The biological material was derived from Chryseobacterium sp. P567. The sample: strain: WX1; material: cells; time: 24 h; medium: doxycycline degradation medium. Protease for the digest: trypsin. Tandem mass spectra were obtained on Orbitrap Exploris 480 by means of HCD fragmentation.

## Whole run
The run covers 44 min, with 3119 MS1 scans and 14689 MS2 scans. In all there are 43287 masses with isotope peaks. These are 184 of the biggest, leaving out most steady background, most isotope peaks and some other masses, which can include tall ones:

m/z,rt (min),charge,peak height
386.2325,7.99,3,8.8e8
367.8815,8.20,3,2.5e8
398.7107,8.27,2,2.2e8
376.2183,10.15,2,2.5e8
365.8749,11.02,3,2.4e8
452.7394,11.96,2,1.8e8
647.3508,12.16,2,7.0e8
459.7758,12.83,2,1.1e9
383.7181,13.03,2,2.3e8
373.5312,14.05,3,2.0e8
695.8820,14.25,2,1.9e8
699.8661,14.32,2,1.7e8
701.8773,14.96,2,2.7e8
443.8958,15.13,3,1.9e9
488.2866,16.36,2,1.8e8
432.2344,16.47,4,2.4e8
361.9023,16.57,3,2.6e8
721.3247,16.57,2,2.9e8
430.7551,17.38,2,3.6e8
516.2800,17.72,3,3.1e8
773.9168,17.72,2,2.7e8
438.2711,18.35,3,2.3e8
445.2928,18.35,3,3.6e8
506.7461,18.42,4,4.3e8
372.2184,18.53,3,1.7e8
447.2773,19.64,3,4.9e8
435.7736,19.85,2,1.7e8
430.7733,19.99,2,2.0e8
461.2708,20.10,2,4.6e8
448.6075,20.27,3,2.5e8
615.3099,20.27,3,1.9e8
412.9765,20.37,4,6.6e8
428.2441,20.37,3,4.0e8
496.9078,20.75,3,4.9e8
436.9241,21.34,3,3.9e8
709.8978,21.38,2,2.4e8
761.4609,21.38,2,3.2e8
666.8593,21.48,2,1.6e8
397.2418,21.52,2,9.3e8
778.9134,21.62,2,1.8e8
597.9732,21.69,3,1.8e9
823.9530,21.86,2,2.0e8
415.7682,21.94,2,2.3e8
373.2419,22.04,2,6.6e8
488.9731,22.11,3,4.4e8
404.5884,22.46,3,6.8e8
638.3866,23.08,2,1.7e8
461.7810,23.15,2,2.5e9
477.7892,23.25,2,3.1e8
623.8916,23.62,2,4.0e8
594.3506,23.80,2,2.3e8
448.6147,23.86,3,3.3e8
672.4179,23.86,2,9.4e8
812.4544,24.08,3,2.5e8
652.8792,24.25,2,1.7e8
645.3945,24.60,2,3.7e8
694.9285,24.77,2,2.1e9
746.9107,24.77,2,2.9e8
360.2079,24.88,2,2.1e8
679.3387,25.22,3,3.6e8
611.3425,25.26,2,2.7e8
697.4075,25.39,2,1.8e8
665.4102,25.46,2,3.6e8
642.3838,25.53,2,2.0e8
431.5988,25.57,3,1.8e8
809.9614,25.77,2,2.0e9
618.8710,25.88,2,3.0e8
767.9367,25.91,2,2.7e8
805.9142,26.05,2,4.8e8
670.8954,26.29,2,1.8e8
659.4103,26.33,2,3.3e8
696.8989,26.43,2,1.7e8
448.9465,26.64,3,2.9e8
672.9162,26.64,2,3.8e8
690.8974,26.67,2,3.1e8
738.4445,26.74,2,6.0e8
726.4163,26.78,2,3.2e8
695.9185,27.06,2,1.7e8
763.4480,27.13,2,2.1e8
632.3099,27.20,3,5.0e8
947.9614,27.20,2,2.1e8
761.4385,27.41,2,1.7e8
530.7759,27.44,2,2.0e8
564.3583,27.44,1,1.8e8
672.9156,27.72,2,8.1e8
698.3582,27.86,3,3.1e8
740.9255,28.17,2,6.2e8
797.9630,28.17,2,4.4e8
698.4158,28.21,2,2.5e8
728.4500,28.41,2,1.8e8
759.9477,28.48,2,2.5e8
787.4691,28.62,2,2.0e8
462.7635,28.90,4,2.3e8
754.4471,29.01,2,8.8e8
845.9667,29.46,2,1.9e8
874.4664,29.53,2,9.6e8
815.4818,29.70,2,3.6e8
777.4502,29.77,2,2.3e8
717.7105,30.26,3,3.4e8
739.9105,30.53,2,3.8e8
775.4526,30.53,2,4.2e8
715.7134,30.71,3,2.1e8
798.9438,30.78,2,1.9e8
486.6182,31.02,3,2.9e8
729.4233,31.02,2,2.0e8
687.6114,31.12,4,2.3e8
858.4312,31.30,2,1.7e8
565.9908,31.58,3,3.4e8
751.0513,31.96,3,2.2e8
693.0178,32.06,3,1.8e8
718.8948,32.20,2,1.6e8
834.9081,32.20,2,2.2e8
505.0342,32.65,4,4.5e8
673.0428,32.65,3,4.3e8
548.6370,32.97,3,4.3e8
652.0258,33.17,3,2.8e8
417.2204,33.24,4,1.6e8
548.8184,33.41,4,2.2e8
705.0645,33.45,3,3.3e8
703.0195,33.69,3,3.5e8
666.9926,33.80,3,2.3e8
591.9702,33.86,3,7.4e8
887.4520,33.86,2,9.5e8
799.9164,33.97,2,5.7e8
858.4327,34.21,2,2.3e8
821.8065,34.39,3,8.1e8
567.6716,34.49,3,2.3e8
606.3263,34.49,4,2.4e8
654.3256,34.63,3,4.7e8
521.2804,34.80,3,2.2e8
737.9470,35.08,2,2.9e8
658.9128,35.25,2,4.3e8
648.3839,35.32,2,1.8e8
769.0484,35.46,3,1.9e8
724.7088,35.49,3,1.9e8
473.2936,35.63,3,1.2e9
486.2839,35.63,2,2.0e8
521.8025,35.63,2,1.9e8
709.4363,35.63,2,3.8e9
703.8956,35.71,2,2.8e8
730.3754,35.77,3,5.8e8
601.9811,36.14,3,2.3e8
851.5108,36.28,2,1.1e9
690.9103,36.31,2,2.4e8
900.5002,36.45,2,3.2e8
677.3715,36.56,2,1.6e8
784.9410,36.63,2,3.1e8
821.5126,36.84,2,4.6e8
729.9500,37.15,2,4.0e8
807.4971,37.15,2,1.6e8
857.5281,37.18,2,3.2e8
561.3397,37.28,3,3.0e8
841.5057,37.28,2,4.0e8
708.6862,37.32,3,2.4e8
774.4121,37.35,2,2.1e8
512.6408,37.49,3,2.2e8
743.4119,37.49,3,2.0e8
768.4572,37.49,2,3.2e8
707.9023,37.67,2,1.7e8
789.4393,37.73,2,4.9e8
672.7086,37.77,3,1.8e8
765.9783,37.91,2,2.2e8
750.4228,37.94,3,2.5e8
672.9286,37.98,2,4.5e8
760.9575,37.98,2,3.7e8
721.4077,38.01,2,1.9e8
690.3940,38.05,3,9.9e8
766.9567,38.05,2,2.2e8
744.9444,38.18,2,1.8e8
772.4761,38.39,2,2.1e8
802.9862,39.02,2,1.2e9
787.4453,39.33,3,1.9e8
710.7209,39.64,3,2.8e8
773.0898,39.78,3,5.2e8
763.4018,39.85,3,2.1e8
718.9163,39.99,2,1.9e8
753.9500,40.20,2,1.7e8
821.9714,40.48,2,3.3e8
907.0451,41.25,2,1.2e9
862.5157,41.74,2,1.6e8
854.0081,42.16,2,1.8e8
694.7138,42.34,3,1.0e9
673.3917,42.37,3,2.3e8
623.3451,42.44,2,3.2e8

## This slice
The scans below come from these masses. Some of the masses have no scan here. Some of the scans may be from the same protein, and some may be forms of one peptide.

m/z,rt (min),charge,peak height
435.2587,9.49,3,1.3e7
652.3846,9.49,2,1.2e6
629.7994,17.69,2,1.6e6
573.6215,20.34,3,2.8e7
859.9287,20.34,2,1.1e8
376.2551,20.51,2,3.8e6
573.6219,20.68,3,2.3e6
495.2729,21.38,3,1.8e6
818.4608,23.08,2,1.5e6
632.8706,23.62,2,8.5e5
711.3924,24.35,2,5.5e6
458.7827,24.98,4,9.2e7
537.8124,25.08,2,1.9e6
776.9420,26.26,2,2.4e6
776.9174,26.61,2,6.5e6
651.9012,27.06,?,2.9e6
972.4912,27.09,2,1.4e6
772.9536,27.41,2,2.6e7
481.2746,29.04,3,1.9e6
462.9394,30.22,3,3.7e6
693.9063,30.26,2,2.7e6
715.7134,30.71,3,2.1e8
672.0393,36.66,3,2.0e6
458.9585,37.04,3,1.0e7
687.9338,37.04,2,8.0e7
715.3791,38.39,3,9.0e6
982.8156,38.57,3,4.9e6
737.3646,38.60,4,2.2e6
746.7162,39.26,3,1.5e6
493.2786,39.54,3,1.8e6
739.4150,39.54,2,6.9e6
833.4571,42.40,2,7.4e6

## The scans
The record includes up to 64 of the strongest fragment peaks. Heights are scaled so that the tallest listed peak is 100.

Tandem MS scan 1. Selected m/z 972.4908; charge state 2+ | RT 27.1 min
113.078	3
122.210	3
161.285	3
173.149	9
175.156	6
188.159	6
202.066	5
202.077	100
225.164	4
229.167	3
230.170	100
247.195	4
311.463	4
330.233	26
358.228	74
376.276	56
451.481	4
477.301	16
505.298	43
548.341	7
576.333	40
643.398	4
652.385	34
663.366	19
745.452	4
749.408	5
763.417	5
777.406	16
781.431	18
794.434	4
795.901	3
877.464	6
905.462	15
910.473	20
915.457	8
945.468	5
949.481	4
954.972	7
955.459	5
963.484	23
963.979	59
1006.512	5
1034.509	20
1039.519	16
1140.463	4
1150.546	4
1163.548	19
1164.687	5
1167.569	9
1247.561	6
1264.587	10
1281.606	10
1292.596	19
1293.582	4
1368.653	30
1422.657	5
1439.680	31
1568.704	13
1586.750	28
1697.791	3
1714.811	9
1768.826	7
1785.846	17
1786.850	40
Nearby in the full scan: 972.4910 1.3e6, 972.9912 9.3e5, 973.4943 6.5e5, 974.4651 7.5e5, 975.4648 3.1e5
Peptide call: [TMT6plex]-QFASNQEEEFEK[TMT6plex]
Conf.: almost certain
Alternatives: none found
Protein: SMC family ATPase (EU348_13925, A0A411DPD4, Chryseobacterium indologenes)
Interpreted peaks:
230.170	intact tag
358.228	b(1)
963.979	precursor-NH3(2+)
376.276	y(1)
505.298	b(2)
576.333	b(3)
652.385	y(3)
1439.680	b(10)
1368.653	y(9)
1586.750	y(11)
330.233	a(1)
963.484	precursor-H2O(2+)
910.473	y(5)
1034.509	b(7)
663.366	b(4)
1163.548	b(8)
1292.596	b(9)
781.431	y(4)
777.406	b(5)
1039.519	y(6)
477.301	a(2)
905.462	b(6)
1568.704	b(11)
1281.606	y(8)
1264.587	y(8)-NH3
1167.569	y(7)
548.341	a(3)
1006.512	a(7)
749.408	a(5)
763.417	y(4)-H2O
1150.546	y(7)-NH3

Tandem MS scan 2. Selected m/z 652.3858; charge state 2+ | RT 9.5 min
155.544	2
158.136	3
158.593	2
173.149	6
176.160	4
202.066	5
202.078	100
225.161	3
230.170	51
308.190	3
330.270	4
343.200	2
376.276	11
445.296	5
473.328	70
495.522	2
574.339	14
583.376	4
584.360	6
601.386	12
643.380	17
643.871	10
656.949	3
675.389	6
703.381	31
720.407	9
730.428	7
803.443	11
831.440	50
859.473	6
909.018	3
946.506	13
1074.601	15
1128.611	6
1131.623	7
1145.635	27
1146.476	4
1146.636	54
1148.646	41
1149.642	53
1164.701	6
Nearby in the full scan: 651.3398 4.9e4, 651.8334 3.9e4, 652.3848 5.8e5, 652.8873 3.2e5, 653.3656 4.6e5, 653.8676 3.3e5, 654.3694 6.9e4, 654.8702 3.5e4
Peptide call: K[TMT6plex]SEEQPK[TMT6plex]
Conf.: highly likely
Alternatives: [TMT6plex]-KSEEQPK[TMT6plex] (less likely)
These differ only in where the modification sits.
Protein: Dihydrolipoamide acetyltransferase component of pyruvate dehydrogenase complex (EU348_21620, A0A411DTF4, Chryseobacterium indologenes)
Interpreted peaks (best match):
473.328	y(2)
230.170	intact tag
831.440	b(5)
703.381	b(4)
643.380	precursor-H2O(2+)
574.339	b(3)
946.506	y(6)
601.386	y(3)
803.443	a(5)
376.276	y(1)
643.871	precursor-NH3(2+)
730.428	y(4)
584.360	y(3)-NH3
675.389	a(4)
859.473	y(5)
445.296	b(2)
583.376	y(3)-H2O
330.270	a(1)

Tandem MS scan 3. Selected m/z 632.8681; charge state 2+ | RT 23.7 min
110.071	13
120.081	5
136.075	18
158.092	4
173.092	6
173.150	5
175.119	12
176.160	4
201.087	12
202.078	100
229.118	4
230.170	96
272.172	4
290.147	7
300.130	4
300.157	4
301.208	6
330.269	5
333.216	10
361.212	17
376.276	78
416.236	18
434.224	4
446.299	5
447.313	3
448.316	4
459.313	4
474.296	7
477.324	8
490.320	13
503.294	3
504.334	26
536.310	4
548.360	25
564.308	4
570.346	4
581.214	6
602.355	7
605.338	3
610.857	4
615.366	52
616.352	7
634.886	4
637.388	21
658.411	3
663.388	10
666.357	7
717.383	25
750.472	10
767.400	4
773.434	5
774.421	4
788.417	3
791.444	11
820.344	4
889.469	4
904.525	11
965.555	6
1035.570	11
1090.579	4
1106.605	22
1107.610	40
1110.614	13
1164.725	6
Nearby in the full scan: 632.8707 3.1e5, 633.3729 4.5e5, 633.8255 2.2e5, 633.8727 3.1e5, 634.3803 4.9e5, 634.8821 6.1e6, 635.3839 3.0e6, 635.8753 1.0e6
Peptide call: [TMT6plex]-MLQN[Deamidated]ATK[TMT6plex]
Conf.: almost certain
Alternatives: none found
Protein: Type VI secretion system baseplate subunit TssF (EU348_02690, A0A411DIB3, Chryseobacterium indologenes)
Interpreted peaks:
230.170	intact tag
376.276	y(1)
548.360	y(3)
717.383	b(4)
361.212	b(1)
904.525	y(6)
791.444	y(5)
333.216	a(1)
663.388	y(4)
477.324	y(2)
474.296	b(2)
602.355	b(3)
773.434	y(5)-H2O
446.299	a(2)
459.313	y(2)-H2O
889.469	b(6)
774.421	y(5)-NH3
788.417	b(5)

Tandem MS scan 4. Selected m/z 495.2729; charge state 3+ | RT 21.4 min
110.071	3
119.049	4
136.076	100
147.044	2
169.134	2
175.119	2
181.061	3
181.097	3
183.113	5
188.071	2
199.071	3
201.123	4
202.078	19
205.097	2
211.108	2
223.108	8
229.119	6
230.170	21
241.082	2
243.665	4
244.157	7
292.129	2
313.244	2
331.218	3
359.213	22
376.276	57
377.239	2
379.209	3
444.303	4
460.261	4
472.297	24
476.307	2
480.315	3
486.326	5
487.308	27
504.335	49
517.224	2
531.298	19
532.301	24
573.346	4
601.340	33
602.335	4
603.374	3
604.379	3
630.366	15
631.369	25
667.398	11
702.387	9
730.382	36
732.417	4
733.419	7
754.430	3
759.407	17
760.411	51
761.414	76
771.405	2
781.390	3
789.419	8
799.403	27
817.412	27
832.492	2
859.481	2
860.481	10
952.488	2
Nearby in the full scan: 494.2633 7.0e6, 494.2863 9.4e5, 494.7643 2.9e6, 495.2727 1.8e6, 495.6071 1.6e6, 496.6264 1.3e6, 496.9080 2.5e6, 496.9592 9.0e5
Peptide call: [TMT6plex]-EIEESYQK[TMT6plex]
Conf.: almost certain
Alternatives: none found
Protein: SMC family ATPase (EU348_13925, A0A411DPD4, Chryseobacterium indologenes)
Interpreted peaks:
136.076	imm. Y
376.276	y(1)
504.335	y(2)
730.382	b(4)
601.340	b(3)
817.412	b(5)
487.308	y(2)-NH3
799.403	b(5)-H2O
472.297	b(2)
359.213	b(1)
230.170	intact tag
667.398	y(3)
702.387	a(4)
789.419	a(5)
244.157	y(2)-NH3(2+)
486.326	y(2)-H2O
444.303	a(2)
573.346	a(3)
331.218	a(1)
754.430	y(4)
292.129	internal-YQ

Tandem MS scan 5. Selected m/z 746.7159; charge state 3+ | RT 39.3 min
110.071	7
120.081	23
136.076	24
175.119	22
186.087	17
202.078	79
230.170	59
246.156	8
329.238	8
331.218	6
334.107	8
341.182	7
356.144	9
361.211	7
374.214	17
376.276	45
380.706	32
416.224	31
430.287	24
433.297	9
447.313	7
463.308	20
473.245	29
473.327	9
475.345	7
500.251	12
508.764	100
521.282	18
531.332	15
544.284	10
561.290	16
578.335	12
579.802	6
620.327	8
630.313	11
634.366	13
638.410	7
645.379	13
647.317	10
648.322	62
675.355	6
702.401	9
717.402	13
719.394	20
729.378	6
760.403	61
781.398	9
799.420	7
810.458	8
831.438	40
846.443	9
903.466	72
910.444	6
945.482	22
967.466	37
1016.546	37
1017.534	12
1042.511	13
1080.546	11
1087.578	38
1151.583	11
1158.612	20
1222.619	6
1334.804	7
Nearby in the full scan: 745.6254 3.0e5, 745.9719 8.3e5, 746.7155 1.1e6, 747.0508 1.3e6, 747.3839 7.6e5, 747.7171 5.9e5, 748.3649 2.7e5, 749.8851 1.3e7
Peptide call: [TMT6plex]-TVTNDANAAALGEM[Oxidation]LFGAAR
Conf.: almost certain
Alternatives: none found
Protein: ROK family protein (EU348_19665, A0A411DSD4, Chryseobacterium indologenes)
Interpreted peaks:
903.466	y(9)-CH4SO
760.403	b(5)
230.170	intact tag
831.438	b(6)
967.466	y(9)
1016.546	y(10)-CH4SO
430.287	b(2)
120.081	imm. F
175.119	y(1)
945.482	b(7)
521.282	y(5)
374.214	y(4)
531.332	b(3)
634.366	y(6)
645.379	b(4)
717.402	y(7)-CH4SO
1080.546	y(10)
1151.583	y(11)
781.398	y(7)
846.443	y(8)-CH4SO
334.107	internal-GEM[Oxidation]
246.156	y(2)
910.444	y(8)
1222.619	y(12)
331.218	b(1)

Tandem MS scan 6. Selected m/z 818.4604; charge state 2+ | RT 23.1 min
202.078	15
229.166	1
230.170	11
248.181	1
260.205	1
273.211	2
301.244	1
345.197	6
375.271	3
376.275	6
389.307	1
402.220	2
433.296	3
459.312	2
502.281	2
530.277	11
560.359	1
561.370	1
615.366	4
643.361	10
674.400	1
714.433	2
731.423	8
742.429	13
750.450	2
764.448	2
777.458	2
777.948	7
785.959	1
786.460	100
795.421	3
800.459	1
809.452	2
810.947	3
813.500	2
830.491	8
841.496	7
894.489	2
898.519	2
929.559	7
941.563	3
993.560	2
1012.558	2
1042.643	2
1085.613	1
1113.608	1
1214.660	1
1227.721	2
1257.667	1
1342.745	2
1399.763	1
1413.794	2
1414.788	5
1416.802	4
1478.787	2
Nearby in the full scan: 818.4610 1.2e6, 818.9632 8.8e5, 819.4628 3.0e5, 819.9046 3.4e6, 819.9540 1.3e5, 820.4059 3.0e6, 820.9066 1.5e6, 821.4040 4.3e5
Peptide call: [TMT6plex]-DGQIVVGNTM[Oxidation]K[TMT6plex]
Conf.: almost certain
Alternatives: none found
Protein: Dihydrolipoamide acetyltransferase component of pyruvate dehydrogenase complex (EU348_21620, A0A411DTF4, Chryseobacterium indologenes)
Interpreted peaks:
786.460	precursor-CH4SO(2+)
742.429	b(5)
230.170	intact tag
530.277	b(3)
643.361	b(4)
731.423	y(5)-CH4SO
830.491	y(6)-CH4SO
841.496	b(6)
929.559	y(7)-CH4SO
345.197	b(1)
376.275	y(1)
615.366	a(4)
795.421	y(5)
1042.643	y(8)-CH4SO
1227.721	y(10)-CH4SO
459.312	y(2)-CH4SO
1012.558	b(8)
502.281	a(3)
402.220	b(2)
898.519	b(7)
993.560	y(7)
813.500	a(6)
809.452	precursor-H2O(2+)
894.489	y(6)
714.433	a(5)
560.359	y(3)-CH4SO
1085.613	a(9)
1113.608	b(9)
674.400	y(4)-CH4SO

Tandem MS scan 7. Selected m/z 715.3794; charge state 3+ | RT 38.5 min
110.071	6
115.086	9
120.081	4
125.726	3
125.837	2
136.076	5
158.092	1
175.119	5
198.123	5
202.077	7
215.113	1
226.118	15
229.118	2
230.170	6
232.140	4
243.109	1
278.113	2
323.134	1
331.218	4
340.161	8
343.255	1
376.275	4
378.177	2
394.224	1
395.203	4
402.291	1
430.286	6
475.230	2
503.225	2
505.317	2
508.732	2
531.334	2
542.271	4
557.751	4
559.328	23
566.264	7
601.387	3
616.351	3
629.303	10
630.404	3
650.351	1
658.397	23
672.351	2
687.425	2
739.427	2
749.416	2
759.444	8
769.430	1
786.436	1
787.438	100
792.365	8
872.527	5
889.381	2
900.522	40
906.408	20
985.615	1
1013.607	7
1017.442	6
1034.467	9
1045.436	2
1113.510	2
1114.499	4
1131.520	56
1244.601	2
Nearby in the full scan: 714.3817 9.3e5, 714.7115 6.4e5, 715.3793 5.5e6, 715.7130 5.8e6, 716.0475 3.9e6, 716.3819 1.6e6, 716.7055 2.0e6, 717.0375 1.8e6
Peptide call: [TMT6plex]-TVEVEIIPQNYSFYGR
Conf.: almost certain
Alternatives: none found
Protein: Type VI secretion system baseplate subunit TssF (EU348_02690, A0A411DIB3, Chryseobacterium indologenes)
Interpreted peaks:
787.438	b(5)
1131.520	y(9)
900.522	b(6)
559.328	b(3)
658.397	b(4)
906.408	y(7)
226.118	internal-PQ
629.303	y(5)
1034.467	y(8)
759.444	a(5)
792.365	y(6)
340.161	internal-PQN
1013.607	b(7)
566.264	y(9)(2+)
1017.442	y(8)-NH3
230.170	intact tag
430.286	b(2)
136.076	imm. Y
872.527	a(6)
198.123	internal-PQ-CO
175.119	y(1)
557.751	y(9)-NH3(2+)
542.271	y(4)
120.081	imm. F
331.218	b(1)
1114.499	y(9)-NH3
232.140	y(2)
395.203	y(3)
630.404	a(4)
378.177	y(3)-NH3
1244.601	y(10)
889.381	y(7)-NH3
503.225	internal-PQNY
229.118	internal-VE
1113.510	y(9)-H2O
508.732	y(8)-H2O(2+)
531.334	a(3)
278.113	internal-NY
243.109	internal-QN
158.092	y(1)-NH3
985.615	a(7)
769.430	b(5)-H2O
402.291	a(2)
215.113	y(2)-NH3

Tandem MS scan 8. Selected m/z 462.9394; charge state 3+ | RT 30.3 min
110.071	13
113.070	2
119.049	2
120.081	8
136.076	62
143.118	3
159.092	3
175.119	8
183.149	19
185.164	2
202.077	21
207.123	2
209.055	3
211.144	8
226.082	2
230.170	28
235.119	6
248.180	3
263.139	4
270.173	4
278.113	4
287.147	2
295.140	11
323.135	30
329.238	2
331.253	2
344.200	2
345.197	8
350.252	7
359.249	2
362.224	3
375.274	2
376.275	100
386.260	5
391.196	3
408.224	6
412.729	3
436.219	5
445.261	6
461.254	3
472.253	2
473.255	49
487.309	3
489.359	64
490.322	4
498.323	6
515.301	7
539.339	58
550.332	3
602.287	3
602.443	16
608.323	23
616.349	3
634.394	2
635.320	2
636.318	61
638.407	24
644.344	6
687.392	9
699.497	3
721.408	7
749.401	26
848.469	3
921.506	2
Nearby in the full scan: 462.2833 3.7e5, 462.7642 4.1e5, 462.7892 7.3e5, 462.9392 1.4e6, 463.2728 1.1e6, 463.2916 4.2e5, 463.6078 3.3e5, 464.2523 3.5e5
Peptide call: [TMT6plex]-DQYLVYK[TMT6plex]
Conf.: highly likely
Alternatives: none found
Protein: Glycosyltransferase (EG352_12725, A0A1Z3W525, Chryseobacterium indologenes)
Interpreted peaks:
376.275	y(1)
136.076	imm. Y
636.318	b(3)
539.339	y(2)
473.255	b(2)
230.170	intact tag
749.401	b(4)
638.407	y(3)
608.323	a(3)
345.197	b(1)
721.408	a(4)
445.261	a(2)
263.139	internal-VY
270.173	y(2)(2+)
848.469	b(5)
359.249	y(1)-NH3

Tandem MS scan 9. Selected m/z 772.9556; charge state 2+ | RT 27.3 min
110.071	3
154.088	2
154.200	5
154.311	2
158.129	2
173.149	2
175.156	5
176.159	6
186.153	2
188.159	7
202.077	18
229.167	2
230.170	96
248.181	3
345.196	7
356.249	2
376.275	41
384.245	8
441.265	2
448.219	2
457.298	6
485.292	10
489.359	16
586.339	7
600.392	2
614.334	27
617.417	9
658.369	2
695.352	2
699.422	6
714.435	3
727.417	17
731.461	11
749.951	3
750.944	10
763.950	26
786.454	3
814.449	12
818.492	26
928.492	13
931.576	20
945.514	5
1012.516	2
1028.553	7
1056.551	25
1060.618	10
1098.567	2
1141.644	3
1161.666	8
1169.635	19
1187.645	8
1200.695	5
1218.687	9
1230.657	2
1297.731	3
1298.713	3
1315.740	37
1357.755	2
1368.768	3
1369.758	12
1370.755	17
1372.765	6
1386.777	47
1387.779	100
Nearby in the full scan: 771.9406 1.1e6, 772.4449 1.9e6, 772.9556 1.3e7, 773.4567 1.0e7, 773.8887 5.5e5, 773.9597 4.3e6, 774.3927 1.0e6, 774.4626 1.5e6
Peptide call: [TMT6plex]-PGTELSNQLK[TMT6plex]
Conf.: almost certain
Alternatives: none found
Protein: Type VI secretion system baseplate subunit TssF (EU348_02690, A0A411DIB3, Chryseobacterium indologenes)
Interpreted peaks:
230.170	intact tag
376.275	y(1)
614.334	b(4)
763.950	precursor-H2O(2+)
818.492	y(5)
1056.551	b(8)
931.576	y(6)
1169.635	b(9)
727.417	b(5)
489.359	y(2)
928.492	b(7)
814.449	b(6)
731.461	y(4)
1060.618	y(7)
485.292	b(3)
617.417	y(3)
1218.687	y(9)
384.245	b(2)
1161.666	y(8)
586.339	a(4)
1028.553	a(8)
699.422	a(5)
457.298	a(3)
1141.644	a(9)
786.454	a(6)
714.435	y(4)-NH3
600.392	y(3)-NH3
356.249	a(2)

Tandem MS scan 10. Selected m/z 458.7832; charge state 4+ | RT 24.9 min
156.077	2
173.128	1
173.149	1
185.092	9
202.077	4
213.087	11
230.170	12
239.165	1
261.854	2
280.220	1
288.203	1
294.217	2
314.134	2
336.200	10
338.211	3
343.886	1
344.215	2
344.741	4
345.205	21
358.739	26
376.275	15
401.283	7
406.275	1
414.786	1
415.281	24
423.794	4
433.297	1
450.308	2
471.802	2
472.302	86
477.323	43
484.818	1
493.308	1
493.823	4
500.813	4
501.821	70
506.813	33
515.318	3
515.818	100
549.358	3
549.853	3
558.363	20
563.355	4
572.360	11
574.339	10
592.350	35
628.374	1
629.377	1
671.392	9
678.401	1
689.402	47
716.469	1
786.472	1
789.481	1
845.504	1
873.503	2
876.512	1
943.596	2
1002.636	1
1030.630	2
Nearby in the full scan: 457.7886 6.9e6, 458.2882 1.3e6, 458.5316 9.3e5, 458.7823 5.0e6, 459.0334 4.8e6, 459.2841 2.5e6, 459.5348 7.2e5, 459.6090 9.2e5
Peptide call: [TMT6plex]-K[TMT6plex]EINSIPDTK[TMT6plex]
Conf.: about even
Alternatives: [TMT6plex]-K[TMT6plex]EINSLPDTK[TMT6plex] (about even)
The sequence fits with Ile and with Leu.
Protein: Dihydrolipoamide acetyltransferase component of pyruvate dehydrogenase complex (EU348_21620, A0A411DTF4, Chryseobacterium indologenes)
Interpreted peaks (best match):
515.818	b(5)(2+)
472.302	b(4)(2+)
689.402	y(4)
477.323	y(2)
592.350	y(3)
506.813	b(5)-H2O(2+)
358.739	b(2)(2+)
415.281	b(3)(2+)
345.205	y(4)(2+)
376.275	y(1)
230.170	intact tag
213.087	internal-PD
572.360	b(6)(2+)
574.339	y(3)-H2O
336.200	y(4)-H2O(2+)
671.392	y(4)-H2O
185.092	internal-PD-CO
563.355	b(6)-H2O(2+)
294.217	b(1)(2+)
943.596	b(4)
314.134	internal-PDT
1030.630	b(5)
406.275	b(3)-H2O(2+)
716.469	b(2)
1002.636	a(5)
678.401	b(8)(2+)
239.165	y(2)(2+)

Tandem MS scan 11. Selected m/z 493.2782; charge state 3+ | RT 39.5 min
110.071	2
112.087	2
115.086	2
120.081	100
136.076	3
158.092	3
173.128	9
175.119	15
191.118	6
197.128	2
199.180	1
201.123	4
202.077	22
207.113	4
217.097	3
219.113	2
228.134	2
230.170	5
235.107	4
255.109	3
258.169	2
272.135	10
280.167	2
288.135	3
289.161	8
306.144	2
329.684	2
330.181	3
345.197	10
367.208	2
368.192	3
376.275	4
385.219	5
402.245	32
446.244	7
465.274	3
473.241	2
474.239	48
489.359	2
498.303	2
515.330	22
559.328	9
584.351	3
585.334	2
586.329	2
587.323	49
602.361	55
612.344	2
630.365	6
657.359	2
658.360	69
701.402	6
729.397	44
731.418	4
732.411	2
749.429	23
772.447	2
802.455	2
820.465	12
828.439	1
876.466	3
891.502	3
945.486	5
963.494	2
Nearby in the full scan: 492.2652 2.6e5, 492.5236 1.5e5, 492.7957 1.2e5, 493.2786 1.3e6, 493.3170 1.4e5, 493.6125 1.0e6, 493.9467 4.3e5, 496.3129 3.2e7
Peptide call: [TMT6plex]-DEIAAFSLLNR
Conf.: almost certain
Alternatives: none found
Protein: Type VI secretion system baseplate subunit TssF (EU348_02690, A0A411DIB3, Chryseobacterium indologenes)
Interpreted peaks:
120.081	imm. F
658.360	b(4)
602.361	y(5)
587.323	b(3)
474.239	b(2)
729.397	b(5)
402.245	y(3)
749.429	y(6)
515.330	y(4)
175.119	y(1)
820.465	y(7)
345.197	b(1)
272.135	y(2)-NH3
173.128	internal-SL-CO
559.328	a(3)
289.161	y(2)
446.244	a(2)
630.365	a(4)
191.118	internal-AF-CO
701.402	a(5)
385.219	y(3)-NH3
230.170	intact tag
945.486	b(7)-H2O
201.123	internal-SL
207.113	internal-FS-CO
235.107	internal-FS
731.418	y(6)-H2O
217.097	internal-FS-H2O
891.502	y(8)
288.135	internal-AFS-H2O
158.092	y(1)-NH3
876.466	b(6)
584.351	y(5)-H2O
585.334	y(5)-NH3
258.169	y(4)(2+)
112.087	imm. R-NH3
802.455	y(7)-H2O
306.144	internal-AFS
228.134	internal-LN
963.494	b(7)
219.113	internal-AF
498.303	y(4)-NH3

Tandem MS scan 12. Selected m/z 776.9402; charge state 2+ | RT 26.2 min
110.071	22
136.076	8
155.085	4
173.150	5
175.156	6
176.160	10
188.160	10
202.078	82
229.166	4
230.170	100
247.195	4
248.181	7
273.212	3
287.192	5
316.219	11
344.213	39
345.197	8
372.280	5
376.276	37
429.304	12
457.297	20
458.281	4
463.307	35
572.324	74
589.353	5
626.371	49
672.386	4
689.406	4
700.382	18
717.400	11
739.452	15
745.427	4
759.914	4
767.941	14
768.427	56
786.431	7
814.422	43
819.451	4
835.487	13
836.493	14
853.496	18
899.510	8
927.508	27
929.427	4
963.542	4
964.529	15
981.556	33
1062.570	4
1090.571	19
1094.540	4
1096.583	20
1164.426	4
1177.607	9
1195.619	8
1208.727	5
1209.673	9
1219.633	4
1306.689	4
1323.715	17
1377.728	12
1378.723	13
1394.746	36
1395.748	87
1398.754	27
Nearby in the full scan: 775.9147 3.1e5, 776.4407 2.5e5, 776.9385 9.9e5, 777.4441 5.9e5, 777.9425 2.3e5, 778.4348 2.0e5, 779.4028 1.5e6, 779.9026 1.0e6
Peptide call: [TMT6plex]-NLDQNIYSK[TMT6plex]
Conf.: almost certain
Alternatives: none found
Protein: Type VI secretion system baseplate subunit TssF (EU348_02690, A0A411DIB3, Chryseobacterium indologenes)
Interpreted peaks:
230.170	intact tag
572.324	b(3)
768.427	precursor-NH3(2+)
626.371	y(3)
814.422	b(5)
344.213	b(1)
376.276	y(1)
463.307	y(2)
981.556	y(6)
927.508	b(6)
457.297	b(2)
1096.583	y(7)
1090.571	b(7)
853.496	y(5)
700.382	b(4)
739.452	y(4)
964.529	y(6)-NH3
767.941	precursor-H2O(2+)
835.487	y(5)-H2O
429.304	a(2)
316.219	a(1)
1177.607	b(8)
1209.673	y(8)
899.510	a(6)
136.076	imm. Y
786.431	a(5)
963.542	y(6)-H2O
672.386	a(4)
1062.570	a(7)

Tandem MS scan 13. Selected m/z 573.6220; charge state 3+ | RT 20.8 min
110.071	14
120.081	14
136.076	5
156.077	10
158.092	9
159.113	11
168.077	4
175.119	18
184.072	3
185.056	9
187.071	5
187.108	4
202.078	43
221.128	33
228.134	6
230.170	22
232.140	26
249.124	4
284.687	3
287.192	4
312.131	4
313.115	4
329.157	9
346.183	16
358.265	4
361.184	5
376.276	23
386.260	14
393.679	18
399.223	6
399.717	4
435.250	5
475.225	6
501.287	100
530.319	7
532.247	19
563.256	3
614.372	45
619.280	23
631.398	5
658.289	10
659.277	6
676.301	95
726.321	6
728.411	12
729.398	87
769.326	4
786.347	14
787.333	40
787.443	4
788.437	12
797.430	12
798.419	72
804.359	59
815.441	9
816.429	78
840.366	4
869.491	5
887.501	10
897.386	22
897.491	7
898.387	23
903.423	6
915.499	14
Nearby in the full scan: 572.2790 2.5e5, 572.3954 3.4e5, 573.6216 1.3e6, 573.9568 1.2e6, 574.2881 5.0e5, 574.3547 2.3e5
Peptide call: [TMT6plex]-GVDIN[Deamidated]SVQGSGENGR
Conf.: almost certain
Alternatives: none found
Protein: Dihydrolipoamide acetyltransferase component of pyruvate dehydrogenase complex (EU348_21620, A0A411DTF4, Chryseobacterium indologenes)
Interpreted peaks:
501.287	b(3)
676.301	y(7)
729.398	b(5)
816.429	b(6)
798.419	b(6)-H2O
804.359	y(8)
614.372	b(4)
787.333	y(8)-NH3
232.140	y(2)
619.280	y(6)
230.170	intact tag
532.247	y(5)
393.679	y(8)-H2O(2+)
175.119	y(1)
346.183	y(3)
915.499	b(7)
786.347	y(8)-H2O
386.260	b(2)
788.437	a(6)
159.113	internal-SV-CO
658.289	y(7)-H2O
887.501	a(7)
329.157	y(3)-NH3
158.092	y(1)-NH3
897.491	b(7)-H2O
228.134	internal-VQ
903.423	y(9)
475.225	y(4)
659.277	y(7)-NH3
187.071	internal-GE
358.265	a(2)
187.108	internal-SV
287.192	b(1)

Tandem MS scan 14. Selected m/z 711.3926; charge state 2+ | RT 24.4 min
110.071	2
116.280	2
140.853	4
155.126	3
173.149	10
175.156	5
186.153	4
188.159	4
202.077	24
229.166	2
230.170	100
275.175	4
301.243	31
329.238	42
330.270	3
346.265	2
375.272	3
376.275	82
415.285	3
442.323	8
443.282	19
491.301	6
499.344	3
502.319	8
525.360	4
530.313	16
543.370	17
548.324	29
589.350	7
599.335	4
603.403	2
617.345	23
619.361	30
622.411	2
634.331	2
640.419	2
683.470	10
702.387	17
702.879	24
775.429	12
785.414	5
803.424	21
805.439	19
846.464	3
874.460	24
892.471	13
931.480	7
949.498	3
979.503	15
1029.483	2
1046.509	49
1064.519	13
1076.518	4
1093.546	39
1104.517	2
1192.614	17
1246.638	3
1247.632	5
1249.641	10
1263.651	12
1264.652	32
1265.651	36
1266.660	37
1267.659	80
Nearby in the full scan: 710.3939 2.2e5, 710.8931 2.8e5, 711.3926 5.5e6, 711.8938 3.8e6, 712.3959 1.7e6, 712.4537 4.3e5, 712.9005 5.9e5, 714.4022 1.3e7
Peptide call: [TMT6plex]-VNSSWAGDK[TMT6plex]
Conf.: almost certain
Alternatives: none found
Protein: Dihydrolipoamide acetyltransferase component of pyruvate dehydrogenase complex (EU348_21620, A0A411DTF4, Chryseobacterium indologenes)
Interpreted peaks:
230.170	intact tag
376.275	y(1)
1046.509	b(8)
329.238	b(1)
1093.546	y(8)
301.243	a(1)
619.361	y(4)
548.324	y(3)
702.879	precursor-NH3(2+)
874.460	b(6)
617.345	b(4)
803.424	b(5)
443.282	b(2)
805.439	y(5)
702.387	precursor-H2O(2+)
530.313	b(3)
979.503	y(7)
892.471	y(6)
775.429	a(5)
502.319	a(3)
589.350	a(4)
931.480	b(7)
491.301	y(2)
785.414	b(5)-H2O
1076.518	y(8)-NH3
599.335	b(4)-H2O
415.285	a(2)
846.464	a(6)
1029.483	b(8)-NH3

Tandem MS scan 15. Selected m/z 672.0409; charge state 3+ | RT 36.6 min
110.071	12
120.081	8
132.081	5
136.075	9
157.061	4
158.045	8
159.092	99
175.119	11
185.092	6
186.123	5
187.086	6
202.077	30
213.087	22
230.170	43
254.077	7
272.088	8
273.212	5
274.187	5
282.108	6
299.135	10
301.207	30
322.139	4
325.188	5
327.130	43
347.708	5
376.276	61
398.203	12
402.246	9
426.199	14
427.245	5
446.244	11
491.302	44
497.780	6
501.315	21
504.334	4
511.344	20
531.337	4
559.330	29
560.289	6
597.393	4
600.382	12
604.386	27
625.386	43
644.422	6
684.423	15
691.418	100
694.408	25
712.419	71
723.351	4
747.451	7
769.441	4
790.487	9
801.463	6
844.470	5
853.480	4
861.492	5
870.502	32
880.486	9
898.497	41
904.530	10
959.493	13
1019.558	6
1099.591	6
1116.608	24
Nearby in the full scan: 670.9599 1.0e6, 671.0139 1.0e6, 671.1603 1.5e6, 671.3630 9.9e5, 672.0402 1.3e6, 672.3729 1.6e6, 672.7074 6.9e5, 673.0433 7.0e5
Peptide call: none found

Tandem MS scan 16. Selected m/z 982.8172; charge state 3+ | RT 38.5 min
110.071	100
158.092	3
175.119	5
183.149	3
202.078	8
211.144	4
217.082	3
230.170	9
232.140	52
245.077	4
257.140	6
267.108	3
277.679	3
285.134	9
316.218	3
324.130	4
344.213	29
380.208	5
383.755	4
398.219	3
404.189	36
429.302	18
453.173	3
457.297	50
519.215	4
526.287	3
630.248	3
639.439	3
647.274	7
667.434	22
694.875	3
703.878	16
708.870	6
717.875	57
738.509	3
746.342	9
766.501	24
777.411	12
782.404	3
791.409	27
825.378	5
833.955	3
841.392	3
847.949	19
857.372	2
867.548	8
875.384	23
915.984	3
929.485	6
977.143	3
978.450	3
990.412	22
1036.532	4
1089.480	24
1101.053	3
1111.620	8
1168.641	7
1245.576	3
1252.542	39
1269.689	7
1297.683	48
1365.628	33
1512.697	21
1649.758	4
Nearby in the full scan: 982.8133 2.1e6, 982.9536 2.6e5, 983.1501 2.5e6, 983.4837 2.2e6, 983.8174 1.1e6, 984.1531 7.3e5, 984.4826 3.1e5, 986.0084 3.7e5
Peptide call: [TMT6plex]-NIPLVTDEGEHFLYVDEVQDGDGR
Conf.: almost certain
Alternatives: none found
Protein: Type VI secretion system baseplate subunit TssF (EU348_02690, A0A411DIB3, Chryseobacterium indologenes)
Interpreted peaks:
110.071	imm. H
717.875	b(11)(2+)
232.140	y(2)
457.297	b(2)
1297.683	b(10)
1252.542	y(11)
404.189	y(4)
1365.628	y(12)
344.213	b(1)
791.409	b(12)(2+)
1089.480	y(10)
766.501	b(5)
875.384	y(8)
990.412	y(9)
667.434	b(4)
1512.697	y(13)
847.949	b(13)(2+)
429.302	a(2)
230.170	intact tag
285.134	internal-HF
746.342	y(7)
1111.620	b(8)
867.548	b(6)
1168.641	b(9)
647.274	y(6)
1269.689	a(10)
257.140	internal-HF-CO
929.485	b(14)(2+)
708.870	b(11)-H2O(2+)
825.378	y(14)(2+)
175.119	y(1)
519.215	y(5)
324.130	internal-GEH
1036.532	b(16)(2+)
211.144	internal-IP
1649.758	y(14)
245.077	internal-DE
977.143	precursor-NH3(3+)
217.082	internal-TD
316.218	a(1)
398.219	internal-HFL
1101.053	b(17)(2+)
738.509	a(5)
183.149	internal-IP-CO
158.092	y(1)-NH3
1245.576	y(22)(2+)
782.404	b(12)-H2O(2+)
630.248	y(6)-NH3
453.173	internal-EGEH
639.439	a(4)
267.108	internal-EH
526.287	internal-PLVTD
857.372	y(8)-H2O

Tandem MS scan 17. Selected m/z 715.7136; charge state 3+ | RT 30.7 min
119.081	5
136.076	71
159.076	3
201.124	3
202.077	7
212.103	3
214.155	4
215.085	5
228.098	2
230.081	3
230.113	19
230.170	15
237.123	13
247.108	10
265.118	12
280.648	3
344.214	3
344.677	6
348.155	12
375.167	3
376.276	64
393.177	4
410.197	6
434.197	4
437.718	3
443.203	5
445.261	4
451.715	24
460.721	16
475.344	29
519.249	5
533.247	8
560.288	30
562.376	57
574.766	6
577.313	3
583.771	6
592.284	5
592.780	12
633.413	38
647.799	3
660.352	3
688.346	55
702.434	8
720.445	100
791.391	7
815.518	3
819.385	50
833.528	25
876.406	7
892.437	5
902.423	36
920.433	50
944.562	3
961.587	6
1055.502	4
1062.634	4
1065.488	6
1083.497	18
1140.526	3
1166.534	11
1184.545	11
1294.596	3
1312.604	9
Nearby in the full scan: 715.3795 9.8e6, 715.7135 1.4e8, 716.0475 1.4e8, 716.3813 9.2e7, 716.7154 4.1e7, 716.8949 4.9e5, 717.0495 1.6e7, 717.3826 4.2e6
Peptide call: [TMT6plex]-NTDQM[Oxidation]TYTQISAAVK[TMT6plex]
Conf.: less likely
Alternatives: [TMT6plex]-NTDQMNYTQISAAVK[TMT6plex] with an M+3 precursor (less likely); [TMT6plex]-NTDQMN[Deamidated]YTQISAAVK[TMT6plex] with an M+2 precursor (less likely)
Interpreted peaks (best match):
136.076	imm. Y
376.276	y(1)
688.346	b(4)
560.288	b(3)
475.344	y(2)
230.113	internal-SAA
230.170	intact tag
393.177	internal-YTQ
445.261	b(2)
344.214	b(1)
375.167	internal-YTQ-H2O
660.352	a(4)
212.103	internal-SAA-H2O

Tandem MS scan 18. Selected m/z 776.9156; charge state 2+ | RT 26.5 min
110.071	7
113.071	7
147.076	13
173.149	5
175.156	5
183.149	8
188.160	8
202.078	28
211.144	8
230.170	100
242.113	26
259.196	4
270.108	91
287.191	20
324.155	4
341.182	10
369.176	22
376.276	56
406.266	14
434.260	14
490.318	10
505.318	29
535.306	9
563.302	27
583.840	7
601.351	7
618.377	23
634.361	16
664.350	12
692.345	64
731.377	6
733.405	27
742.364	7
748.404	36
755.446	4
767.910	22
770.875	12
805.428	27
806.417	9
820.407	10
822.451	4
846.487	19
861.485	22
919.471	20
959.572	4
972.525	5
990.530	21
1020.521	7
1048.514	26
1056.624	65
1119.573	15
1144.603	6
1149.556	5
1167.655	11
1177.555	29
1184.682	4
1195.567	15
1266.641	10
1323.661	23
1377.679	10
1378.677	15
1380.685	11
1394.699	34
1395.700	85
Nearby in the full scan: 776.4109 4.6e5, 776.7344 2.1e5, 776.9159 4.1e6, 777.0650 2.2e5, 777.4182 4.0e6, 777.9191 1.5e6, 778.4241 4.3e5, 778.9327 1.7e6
Peptide call: [TMT6plex]-GFEEINEEK[TMT6plex]
Conf.: almost certain
Alternatives: none found
Protein: SMC family ATPase (EU348_13925, A0A411DPD4, Chryseobacterium indologenes)
Interpreted peaks:
230.170	intact tag
692.345	b(4)
376.276	y(1)
748.404	y(4)
1177.555	b(8)
505.318	y(2)
805.428	b(5)
563.302	b(3)
1048.514	b(7)
767.910	precursor-H2O(2+)
861.485	y(5)
990.530	y(6)
919.471	b(6)
287.191	b(1)
634.361	y(3)
1119.573	y(7)
434.260	b(2)
406.266	a(2)
664.350	a(4)
1266.641	y(8)
535.306	a(3)
1020.521	a(7)
731.377	y(4)-NH3
1149.556	a(8)
972.525	y(6)-H2O
259.196	a(1)

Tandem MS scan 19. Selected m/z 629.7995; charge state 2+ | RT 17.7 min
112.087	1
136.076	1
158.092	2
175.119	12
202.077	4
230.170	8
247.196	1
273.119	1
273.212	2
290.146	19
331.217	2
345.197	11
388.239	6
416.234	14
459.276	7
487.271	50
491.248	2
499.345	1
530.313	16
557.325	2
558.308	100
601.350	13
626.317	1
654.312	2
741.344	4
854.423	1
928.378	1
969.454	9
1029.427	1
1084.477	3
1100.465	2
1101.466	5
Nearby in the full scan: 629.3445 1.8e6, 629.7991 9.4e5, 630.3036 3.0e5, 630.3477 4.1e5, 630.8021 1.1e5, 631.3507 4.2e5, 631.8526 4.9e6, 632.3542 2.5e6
Peptide call: [TMT6plex]-TC[Carbamidomethyl]YSIDDR
Conf.: almost certain
Alternatives: none found
Protein: Type VI secretion system baseplate subunit TssF (EU348_02690, A0A411DIB3, Chryseobacterium indologenes)
Interpreted peaks:
290.146	y(2)
175.119	y(1)
969.454	b(6)
230.170	intact tag
741.344	b(4)
1084.477	b(7)
491.248	b(2)
654.312	b(3)
158.092	y(1)-NH3
331.217	b(1)
273.119	y(2)-NH3
854.423	b(5)
626.317	a(3)
928.378	y(7)
112.087	imm. R-NH3
136.076	imm. Y

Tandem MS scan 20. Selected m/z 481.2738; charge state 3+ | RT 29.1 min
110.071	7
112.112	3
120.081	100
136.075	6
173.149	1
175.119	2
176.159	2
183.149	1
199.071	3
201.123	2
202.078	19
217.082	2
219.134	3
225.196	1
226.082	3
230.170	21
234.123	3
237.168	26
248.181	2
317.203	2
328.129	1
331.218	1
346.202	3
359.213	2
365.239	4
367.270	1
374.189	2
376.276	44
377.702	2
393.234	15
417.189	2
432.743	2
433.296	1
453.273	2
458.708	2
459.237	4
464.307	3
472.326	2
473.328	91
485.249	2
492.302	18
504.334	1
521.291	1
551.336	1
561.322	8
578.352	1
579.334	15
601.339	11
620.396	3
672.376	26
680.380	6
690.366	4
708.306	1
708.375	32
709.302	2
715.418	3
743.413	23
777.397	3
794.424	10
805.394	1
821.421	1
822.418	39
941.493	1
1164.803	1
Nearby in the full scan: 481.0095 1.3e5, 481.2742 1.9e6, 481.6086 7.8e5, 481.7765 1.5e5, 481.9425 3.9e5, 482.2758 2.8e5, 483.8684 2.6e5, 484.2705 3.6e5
Peptide call: [TMT6plex]-YVSENFPK[TMT6plex]
Conf.: almost certain
Alternatives: none found
Protein: Type VI secretion system baseplate subunit TssF (EU348_02690, A0A411DIB3, Chryseobacterium indologenes)
Interpreted peaks:
120.081	imm. F
473.328	y(2)
376.276	y(1)
822.418	b(5)
708.375	b(4)
237.168	y(2)(2+)
230.170	intact tag
492.302	b(2)
579.334	b(3)
393.234	b(1)
794.424	a(5)
561.322	b(3)-H2O
680.380	a(4)
136.075	imm. Y
365.239	a(1)
690.366	b(4)-H2O
464.307	a(2)
199.071	internal-SE-H2O
620.396	y(3)
359.213	y(4)-NH3(2+)
217.082	internal-SE
551.336	a(3)
805.394	b(5)-NH3

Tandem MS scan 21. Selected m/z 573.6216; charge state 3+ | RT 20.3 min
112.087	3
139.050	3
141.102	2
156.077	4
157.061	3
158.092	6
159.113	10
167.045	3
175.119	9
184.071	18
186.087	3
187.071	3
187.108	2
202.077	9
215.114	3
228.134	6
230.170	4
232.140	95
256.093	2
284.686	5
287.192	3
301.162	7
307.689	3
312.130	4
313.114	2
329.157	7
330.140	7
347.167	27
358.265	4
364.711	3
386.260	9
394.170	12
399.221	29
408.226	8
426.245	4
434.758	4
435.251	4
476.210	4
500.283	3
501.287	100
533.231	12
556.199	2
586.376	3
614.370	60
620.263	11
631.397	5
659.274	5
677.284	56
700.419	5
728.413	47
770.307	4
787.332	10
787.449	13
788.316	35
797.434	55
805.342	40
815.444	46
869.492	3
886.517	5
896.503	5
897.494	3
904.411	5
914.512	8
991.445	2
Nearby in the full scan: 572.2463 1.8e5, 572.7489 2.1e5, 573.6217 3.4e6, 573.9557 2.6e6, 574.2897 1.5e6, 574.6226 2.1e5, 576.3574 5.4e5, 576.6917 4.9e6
The same precursor as scan 13. A modification may sit on another residue here, which would move the fragments between the two sites. Recurring here: that scan's b(1), b(2), b(3), b(4), y(1) and y(2).
Peptide call: [TMT6plex]-GVDINSVQGSGEN[Deamidated]GR
Conf.: almost certain
Alternatives: none found
Protein: Dihydrolipoamide acetyltransferase component of pyruvate dehydrogenase complex (EU348_21620, A0A411DTF4, Chryseobacterium indologenes)
Interpreted peaks:
501.287	b(3)
232.140	y(2)
614.370	b(4)
677.284	y(7)
797.434	b(6)-H2O
728.413	b(5)
815.444	b(6)
805.342	y(8)
788.316	y(8)-NH3
347.167	y(3)
787.449	a(6)
533.231	y(5)
394.170	y(8)-H2O(2+)
620.263	y(6)
787.332	y(8)-H2O
159.113	internal-SV-CO
175.119	y(1)
386.260	b(2)
914.512	b(7)
329.157	y(3)-H2O
330.140	y(3)-NH3
158.092	y(1)-NH3
228.134	internal-IN
886.517	a(7)
700.419	a(5)
659.274	y(7)-H2O
904.411	y(9)
896.503	b(7)-H2O
476.210	y(4)
230.170	intact tag
358.265	a(2)
215.114	y(2)-NH3
187.071	internal-GE
586.376	a(4)
897.494	b(7)-NH3
112.087	imm. R-NH3
186.087	internal-QG
287.192	b(1)
991.445	y(10)
187.108	internal-SV

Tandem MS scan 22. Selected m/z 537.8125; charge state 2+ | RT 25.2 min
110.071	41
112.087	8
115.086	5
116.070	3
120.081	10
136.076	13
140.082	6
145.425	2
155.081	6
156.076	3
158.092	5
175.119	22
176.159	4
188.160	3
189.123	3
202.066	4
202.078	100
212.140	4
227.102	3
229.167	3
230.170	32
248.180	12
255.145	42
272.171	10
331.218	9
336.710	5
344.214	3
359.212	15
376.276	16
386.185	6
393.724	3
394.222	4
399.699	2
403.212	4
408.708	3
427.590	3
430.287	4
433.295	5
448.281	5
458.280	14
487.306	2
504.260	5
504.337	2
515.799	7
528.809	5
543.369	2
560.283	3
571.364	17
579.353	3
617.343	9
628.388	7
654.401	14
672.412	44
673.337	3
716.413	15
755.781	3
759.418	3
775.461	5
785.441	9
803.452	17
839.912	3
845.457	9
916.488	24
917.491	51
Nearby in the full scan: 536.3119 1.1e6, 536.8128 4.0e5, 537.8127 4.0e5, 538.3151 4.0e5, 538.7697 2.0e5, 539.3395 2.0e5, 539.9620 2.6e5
Peptide call: [TMT6plex]-EVITMPR
Conf.: almost certain
Alternatives: none found
Protein: Dihydrolipoamide acetyltransferase component of pyruvate dehydrogenase complex (EU348_21620, A0A411DTF4, Chryseobacterium indologenes)
Interpreted peaks:
672.412	b(4)
255.145	y(2)-NH3
230.170	intact tag
175.119	y(1)
571.364	b(3)
803.452	b(5)
359.212	b(1)
716.413	y(6)
654.401	b(4)-H2O
458.280	b(2)
272.171	y(2)
617.343	y(5)
785.441	b(5)-H2O
331.218	a(1)
112.087	imm. R-NH3
386.185	y(3)-NH3
158.092	y(1)-NH3
528.809	precursor-H2O(2+)
775.461	a(5)
504.260	y(4)
403.212	y(3)
430.287	a(2)
543.369	a(3)

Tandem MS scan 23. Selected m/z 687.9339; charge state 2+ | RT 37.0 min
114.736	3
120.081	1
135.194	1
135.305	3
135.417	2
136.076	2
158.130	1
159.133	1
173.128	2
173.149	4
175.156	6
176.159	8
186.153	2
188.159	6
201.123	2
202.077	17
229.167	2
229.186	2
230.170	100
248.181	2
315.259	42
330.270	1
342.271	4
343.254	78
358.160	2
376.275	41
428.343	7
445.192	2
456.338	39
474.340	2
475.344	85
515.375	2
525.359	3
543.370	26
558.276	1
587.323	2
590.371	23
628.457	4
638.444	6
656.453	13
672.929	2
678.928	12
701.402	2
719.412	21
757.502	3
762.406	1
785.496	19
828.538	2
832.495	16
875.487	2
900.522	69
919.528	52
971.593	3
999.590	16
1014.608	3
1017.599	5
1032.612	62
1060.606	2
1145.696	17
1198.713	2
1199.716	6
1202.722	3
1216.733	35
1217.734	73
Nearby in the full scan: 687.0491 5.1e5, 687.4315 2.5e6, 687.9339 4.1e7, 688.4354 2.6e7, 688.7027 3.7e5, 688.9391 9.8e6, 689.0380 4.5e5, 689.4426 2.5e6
Peptide call: [TMT6plex]-IISLEDVK[TMT6plex]
Conf.: almost certain
Alternatives: none found
Protein: Type VI secretion system baseplate subunit TssF (EU348_02690, A0A411DIB3, Chryseobacterium indologenes)
Interpreted peaks:
230.170	intact tag
475.344	y(2)
343.254	b(1)
900.522	b(6)
1032.612	y(7)
919.528	y(6)
315.259	a(1)
376.275	y(1)
456.338	b(2)
543.370	b(3)
590.371	y(3)
719.412	y(4)
785.496	b(5)
999.590	b(7)
832.495	y(5)
656.453	b(4)
678.928	precursor-H2O(2+)
428.343	a(2)
638.444	b(4)-H2O
628.457	a(4)
525.359	b(3)-H2O
757.502	a(5)
1014.608	y(7)-H2O
971.593	a(7)
445.192	internal-SLED
201.123	internal-IS
515.375	a(3)
701.402	y(4)-H2O
173.128	internal-IS-CO
358.160	internal-LED

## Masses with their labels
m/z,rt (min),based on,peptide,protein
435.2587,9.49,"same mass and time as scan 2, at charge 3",K[TMT6plex]SEEQPK[TMT6plex] (site uncertain),Dihydrolipoamide acetyltransferase component of pyruvate dehydrogenase complex (A0A411DTF4)
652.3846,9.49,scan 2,K[TMT6plex]SEEQPK[TMT6plex] (site uncertain),Dihydrolipoamide acetyltransferase component of pyruvate dehydrogenase complex (A0A411DTF4)
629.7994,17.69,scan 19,[TMT6plex]-TC[Carbamidomethyl]YSIDDR,Type VI secretion system baseplate subunit TssF (A0A411DIB3)
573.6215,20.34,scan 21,[TMT6plex]-GVDINSVQGSGEN[Deamidated]GR,Dihydrolipoamide acetyltransferase component of pyruvate dehydrogenase complex (A0A411DTF4)
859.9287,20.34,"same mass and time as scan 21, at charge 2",[TMT6plex]-GVDINSVQGSGEN[Deamidated]GR,Dihydrolipoamide acetyltransferase component of pyruvate dehydrogenase complex (A0A411DTF4)
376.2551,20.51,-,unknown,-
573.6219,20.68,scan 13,[TMT6plex]-GVDIN[Deamidated]SVQGSGENGR,Dihydrolipoamide acetyltransferase component of pyruvate dehydrogenase complex (A0A411DTF4)
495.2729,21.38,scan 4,[TMT6plex]-EIEESYQK[TMT6plex],SMC family ATPase (A0A411DPD4)
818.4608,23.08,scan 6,[TMT6plex]-DGQIVVGNTM[Oxidation]K[TMT6plex],Dihydrolipoamide acetyltransferase component of pyruvate dehydrogenase complex (A0A411DTF4)
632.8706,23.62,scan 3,[TMT6plex]-MLQN[Deamidated]ATK[TMT6plex],Type VI secretion system baseplate subunit TssF (A0A411DIB3)
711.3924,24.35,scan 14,[TMT6plex]-VNSSWAGDK[TMT6plex],Dihydrolipoamide acetyltransferase component of pyruvate dehydrogenase complex (A0A411DTF4)
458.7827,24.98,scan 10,[TMT6plex]-K[TMT6plex]EINSIPDTK[TMT6plex] (I or L uncertain),Dihydrolipoamide acetyltransferase component of pyruvate dehydrogenase complex (A0A411DTF4)
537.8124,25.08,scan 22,[TMT6plex]-EVITMPR,Dihydrolipoamide acetyltransferase component of pyruvate dehydrogenase complex (A0A411DTF4)
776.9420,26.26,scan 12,[TMT6plex]-NLDQNIYSK[TMT6plex],Type VI secretion system baseplate subunit TssF (A0A411DIB3)
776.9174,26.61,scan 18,[TMT6plex]-GFEEINEEK[TMT6plex],SMC family ATPase (A0A411DPD4)
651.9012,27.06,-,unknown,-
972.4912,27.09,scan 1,[TMT6plex]-QFASNQEEEFEK[TMT6plex],SMC family ATPase (A0A411DPD4)
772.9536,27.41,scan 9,[TMT6plex]-PGTELSNQLK[TMT6plex],Type VI secretion system baseplate subunit TssF (A0A411DIB3)
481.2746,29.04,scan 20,[TMT6plex]-YVSENFPK[TMT6plex],Type VI secretion system baseplate subunit TssF (A0A411DIB3)
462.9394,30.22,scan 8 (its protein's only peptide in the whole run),[TMT6plex]-DQYLVYK[TMT6plex],Glycosyltransferase (A0A1Z3W525) (rests on one peptide)
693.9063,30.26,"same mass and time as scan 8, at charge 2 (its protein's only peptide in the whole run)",[TMT6plex]-DQYLVYK[TMT6plex],Glycosyltransferase (A0A1Z3W525) (rests on one peptide)
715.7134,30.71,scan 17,[TMT6plex]-NTDQM[Oxidation]TYTQISAAVK[TMT6plex] (only a guess),-
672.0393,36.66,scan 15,unknown,-
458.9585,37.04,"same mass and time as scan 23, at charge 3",[TMT6plex]-IISLEDVK[TMT6plex],Type VI secretion system baseplate subunit TssF (A0A411DIB3)
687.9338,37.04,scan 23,[TMT6plex]-IISLEDVK[TMT6plex],Type VI secretion system baseplate subunit TssF (A0A411DIB3)
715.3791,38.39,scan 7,[TMT6plex]-TVEVEIIPQNYSFYGR,Type VI secretion system baseplate subunit TssF (A0A411DIB3)
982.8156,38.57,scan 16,[TMT6plex]-NIPLVTDEGEHFLYVDEVQDGDGR,Type VI secretion system baseplate subunit TssF (A0A411DIB3)
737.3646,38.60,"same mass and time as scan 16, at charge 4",[TMT6plex]-NIPLVTDEGEHFLYVDEVQDGDGR,Type VI secretion system baseplate subunit TssF (A0A411DIB3)
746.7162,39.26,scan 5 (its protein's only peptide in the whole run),[TMT6plex]-TVTNDANAAALGEM[Oxidation]LFGAAR,ROK family protein (A0A411DSD4) (rests on one peptide)
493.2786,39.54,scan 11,[TMT6plex]-DEIAAFSLLNR,Type VI secretion system baseplate subunit TssF (A0A411DIB3)
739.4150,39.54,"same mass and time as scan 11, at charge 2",[TMT6plex]-DEIAAFSLLNR,Type VI secretion system baseplate subunit TssF (A0A411DIB3)
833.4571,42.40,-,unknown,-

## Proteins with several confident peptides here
- Scans 1, 4 and 18: 3 peptides of SMC family ATPase (EU348_13925, A0A411DPD4, Chryseobacterium indologenes). These scans cover residues 202-210, 584-595 and 671-678 of its 1011 residues.
- Scans 2, 6, 10, 13, 14, 21 and 22: 6 peptides of Dihydrolipoamide acetyltransferase component of pyruvate dehydrogenase complex (EU348_21620, A0A411DTF4, Chryseobacterium indologenes). These scans cover residues 3-9, 101-107, 258-272, 350-359, 380-388 and 487-497 of its 531 residues.
- Scans 3, 7, 9, 11, 12, 16, 19, 20 and 23: 9 peptides of Type VI secretion system baseplate subunit TssF (EU348_02690, A0A411DIB3, Chryseobacterium indologenes). These scans cover residues 2-10, 17-23, 145-152, 180-187, 347-370, 416-426, 489-498, 534-541 and 574-589 of its 627 residues.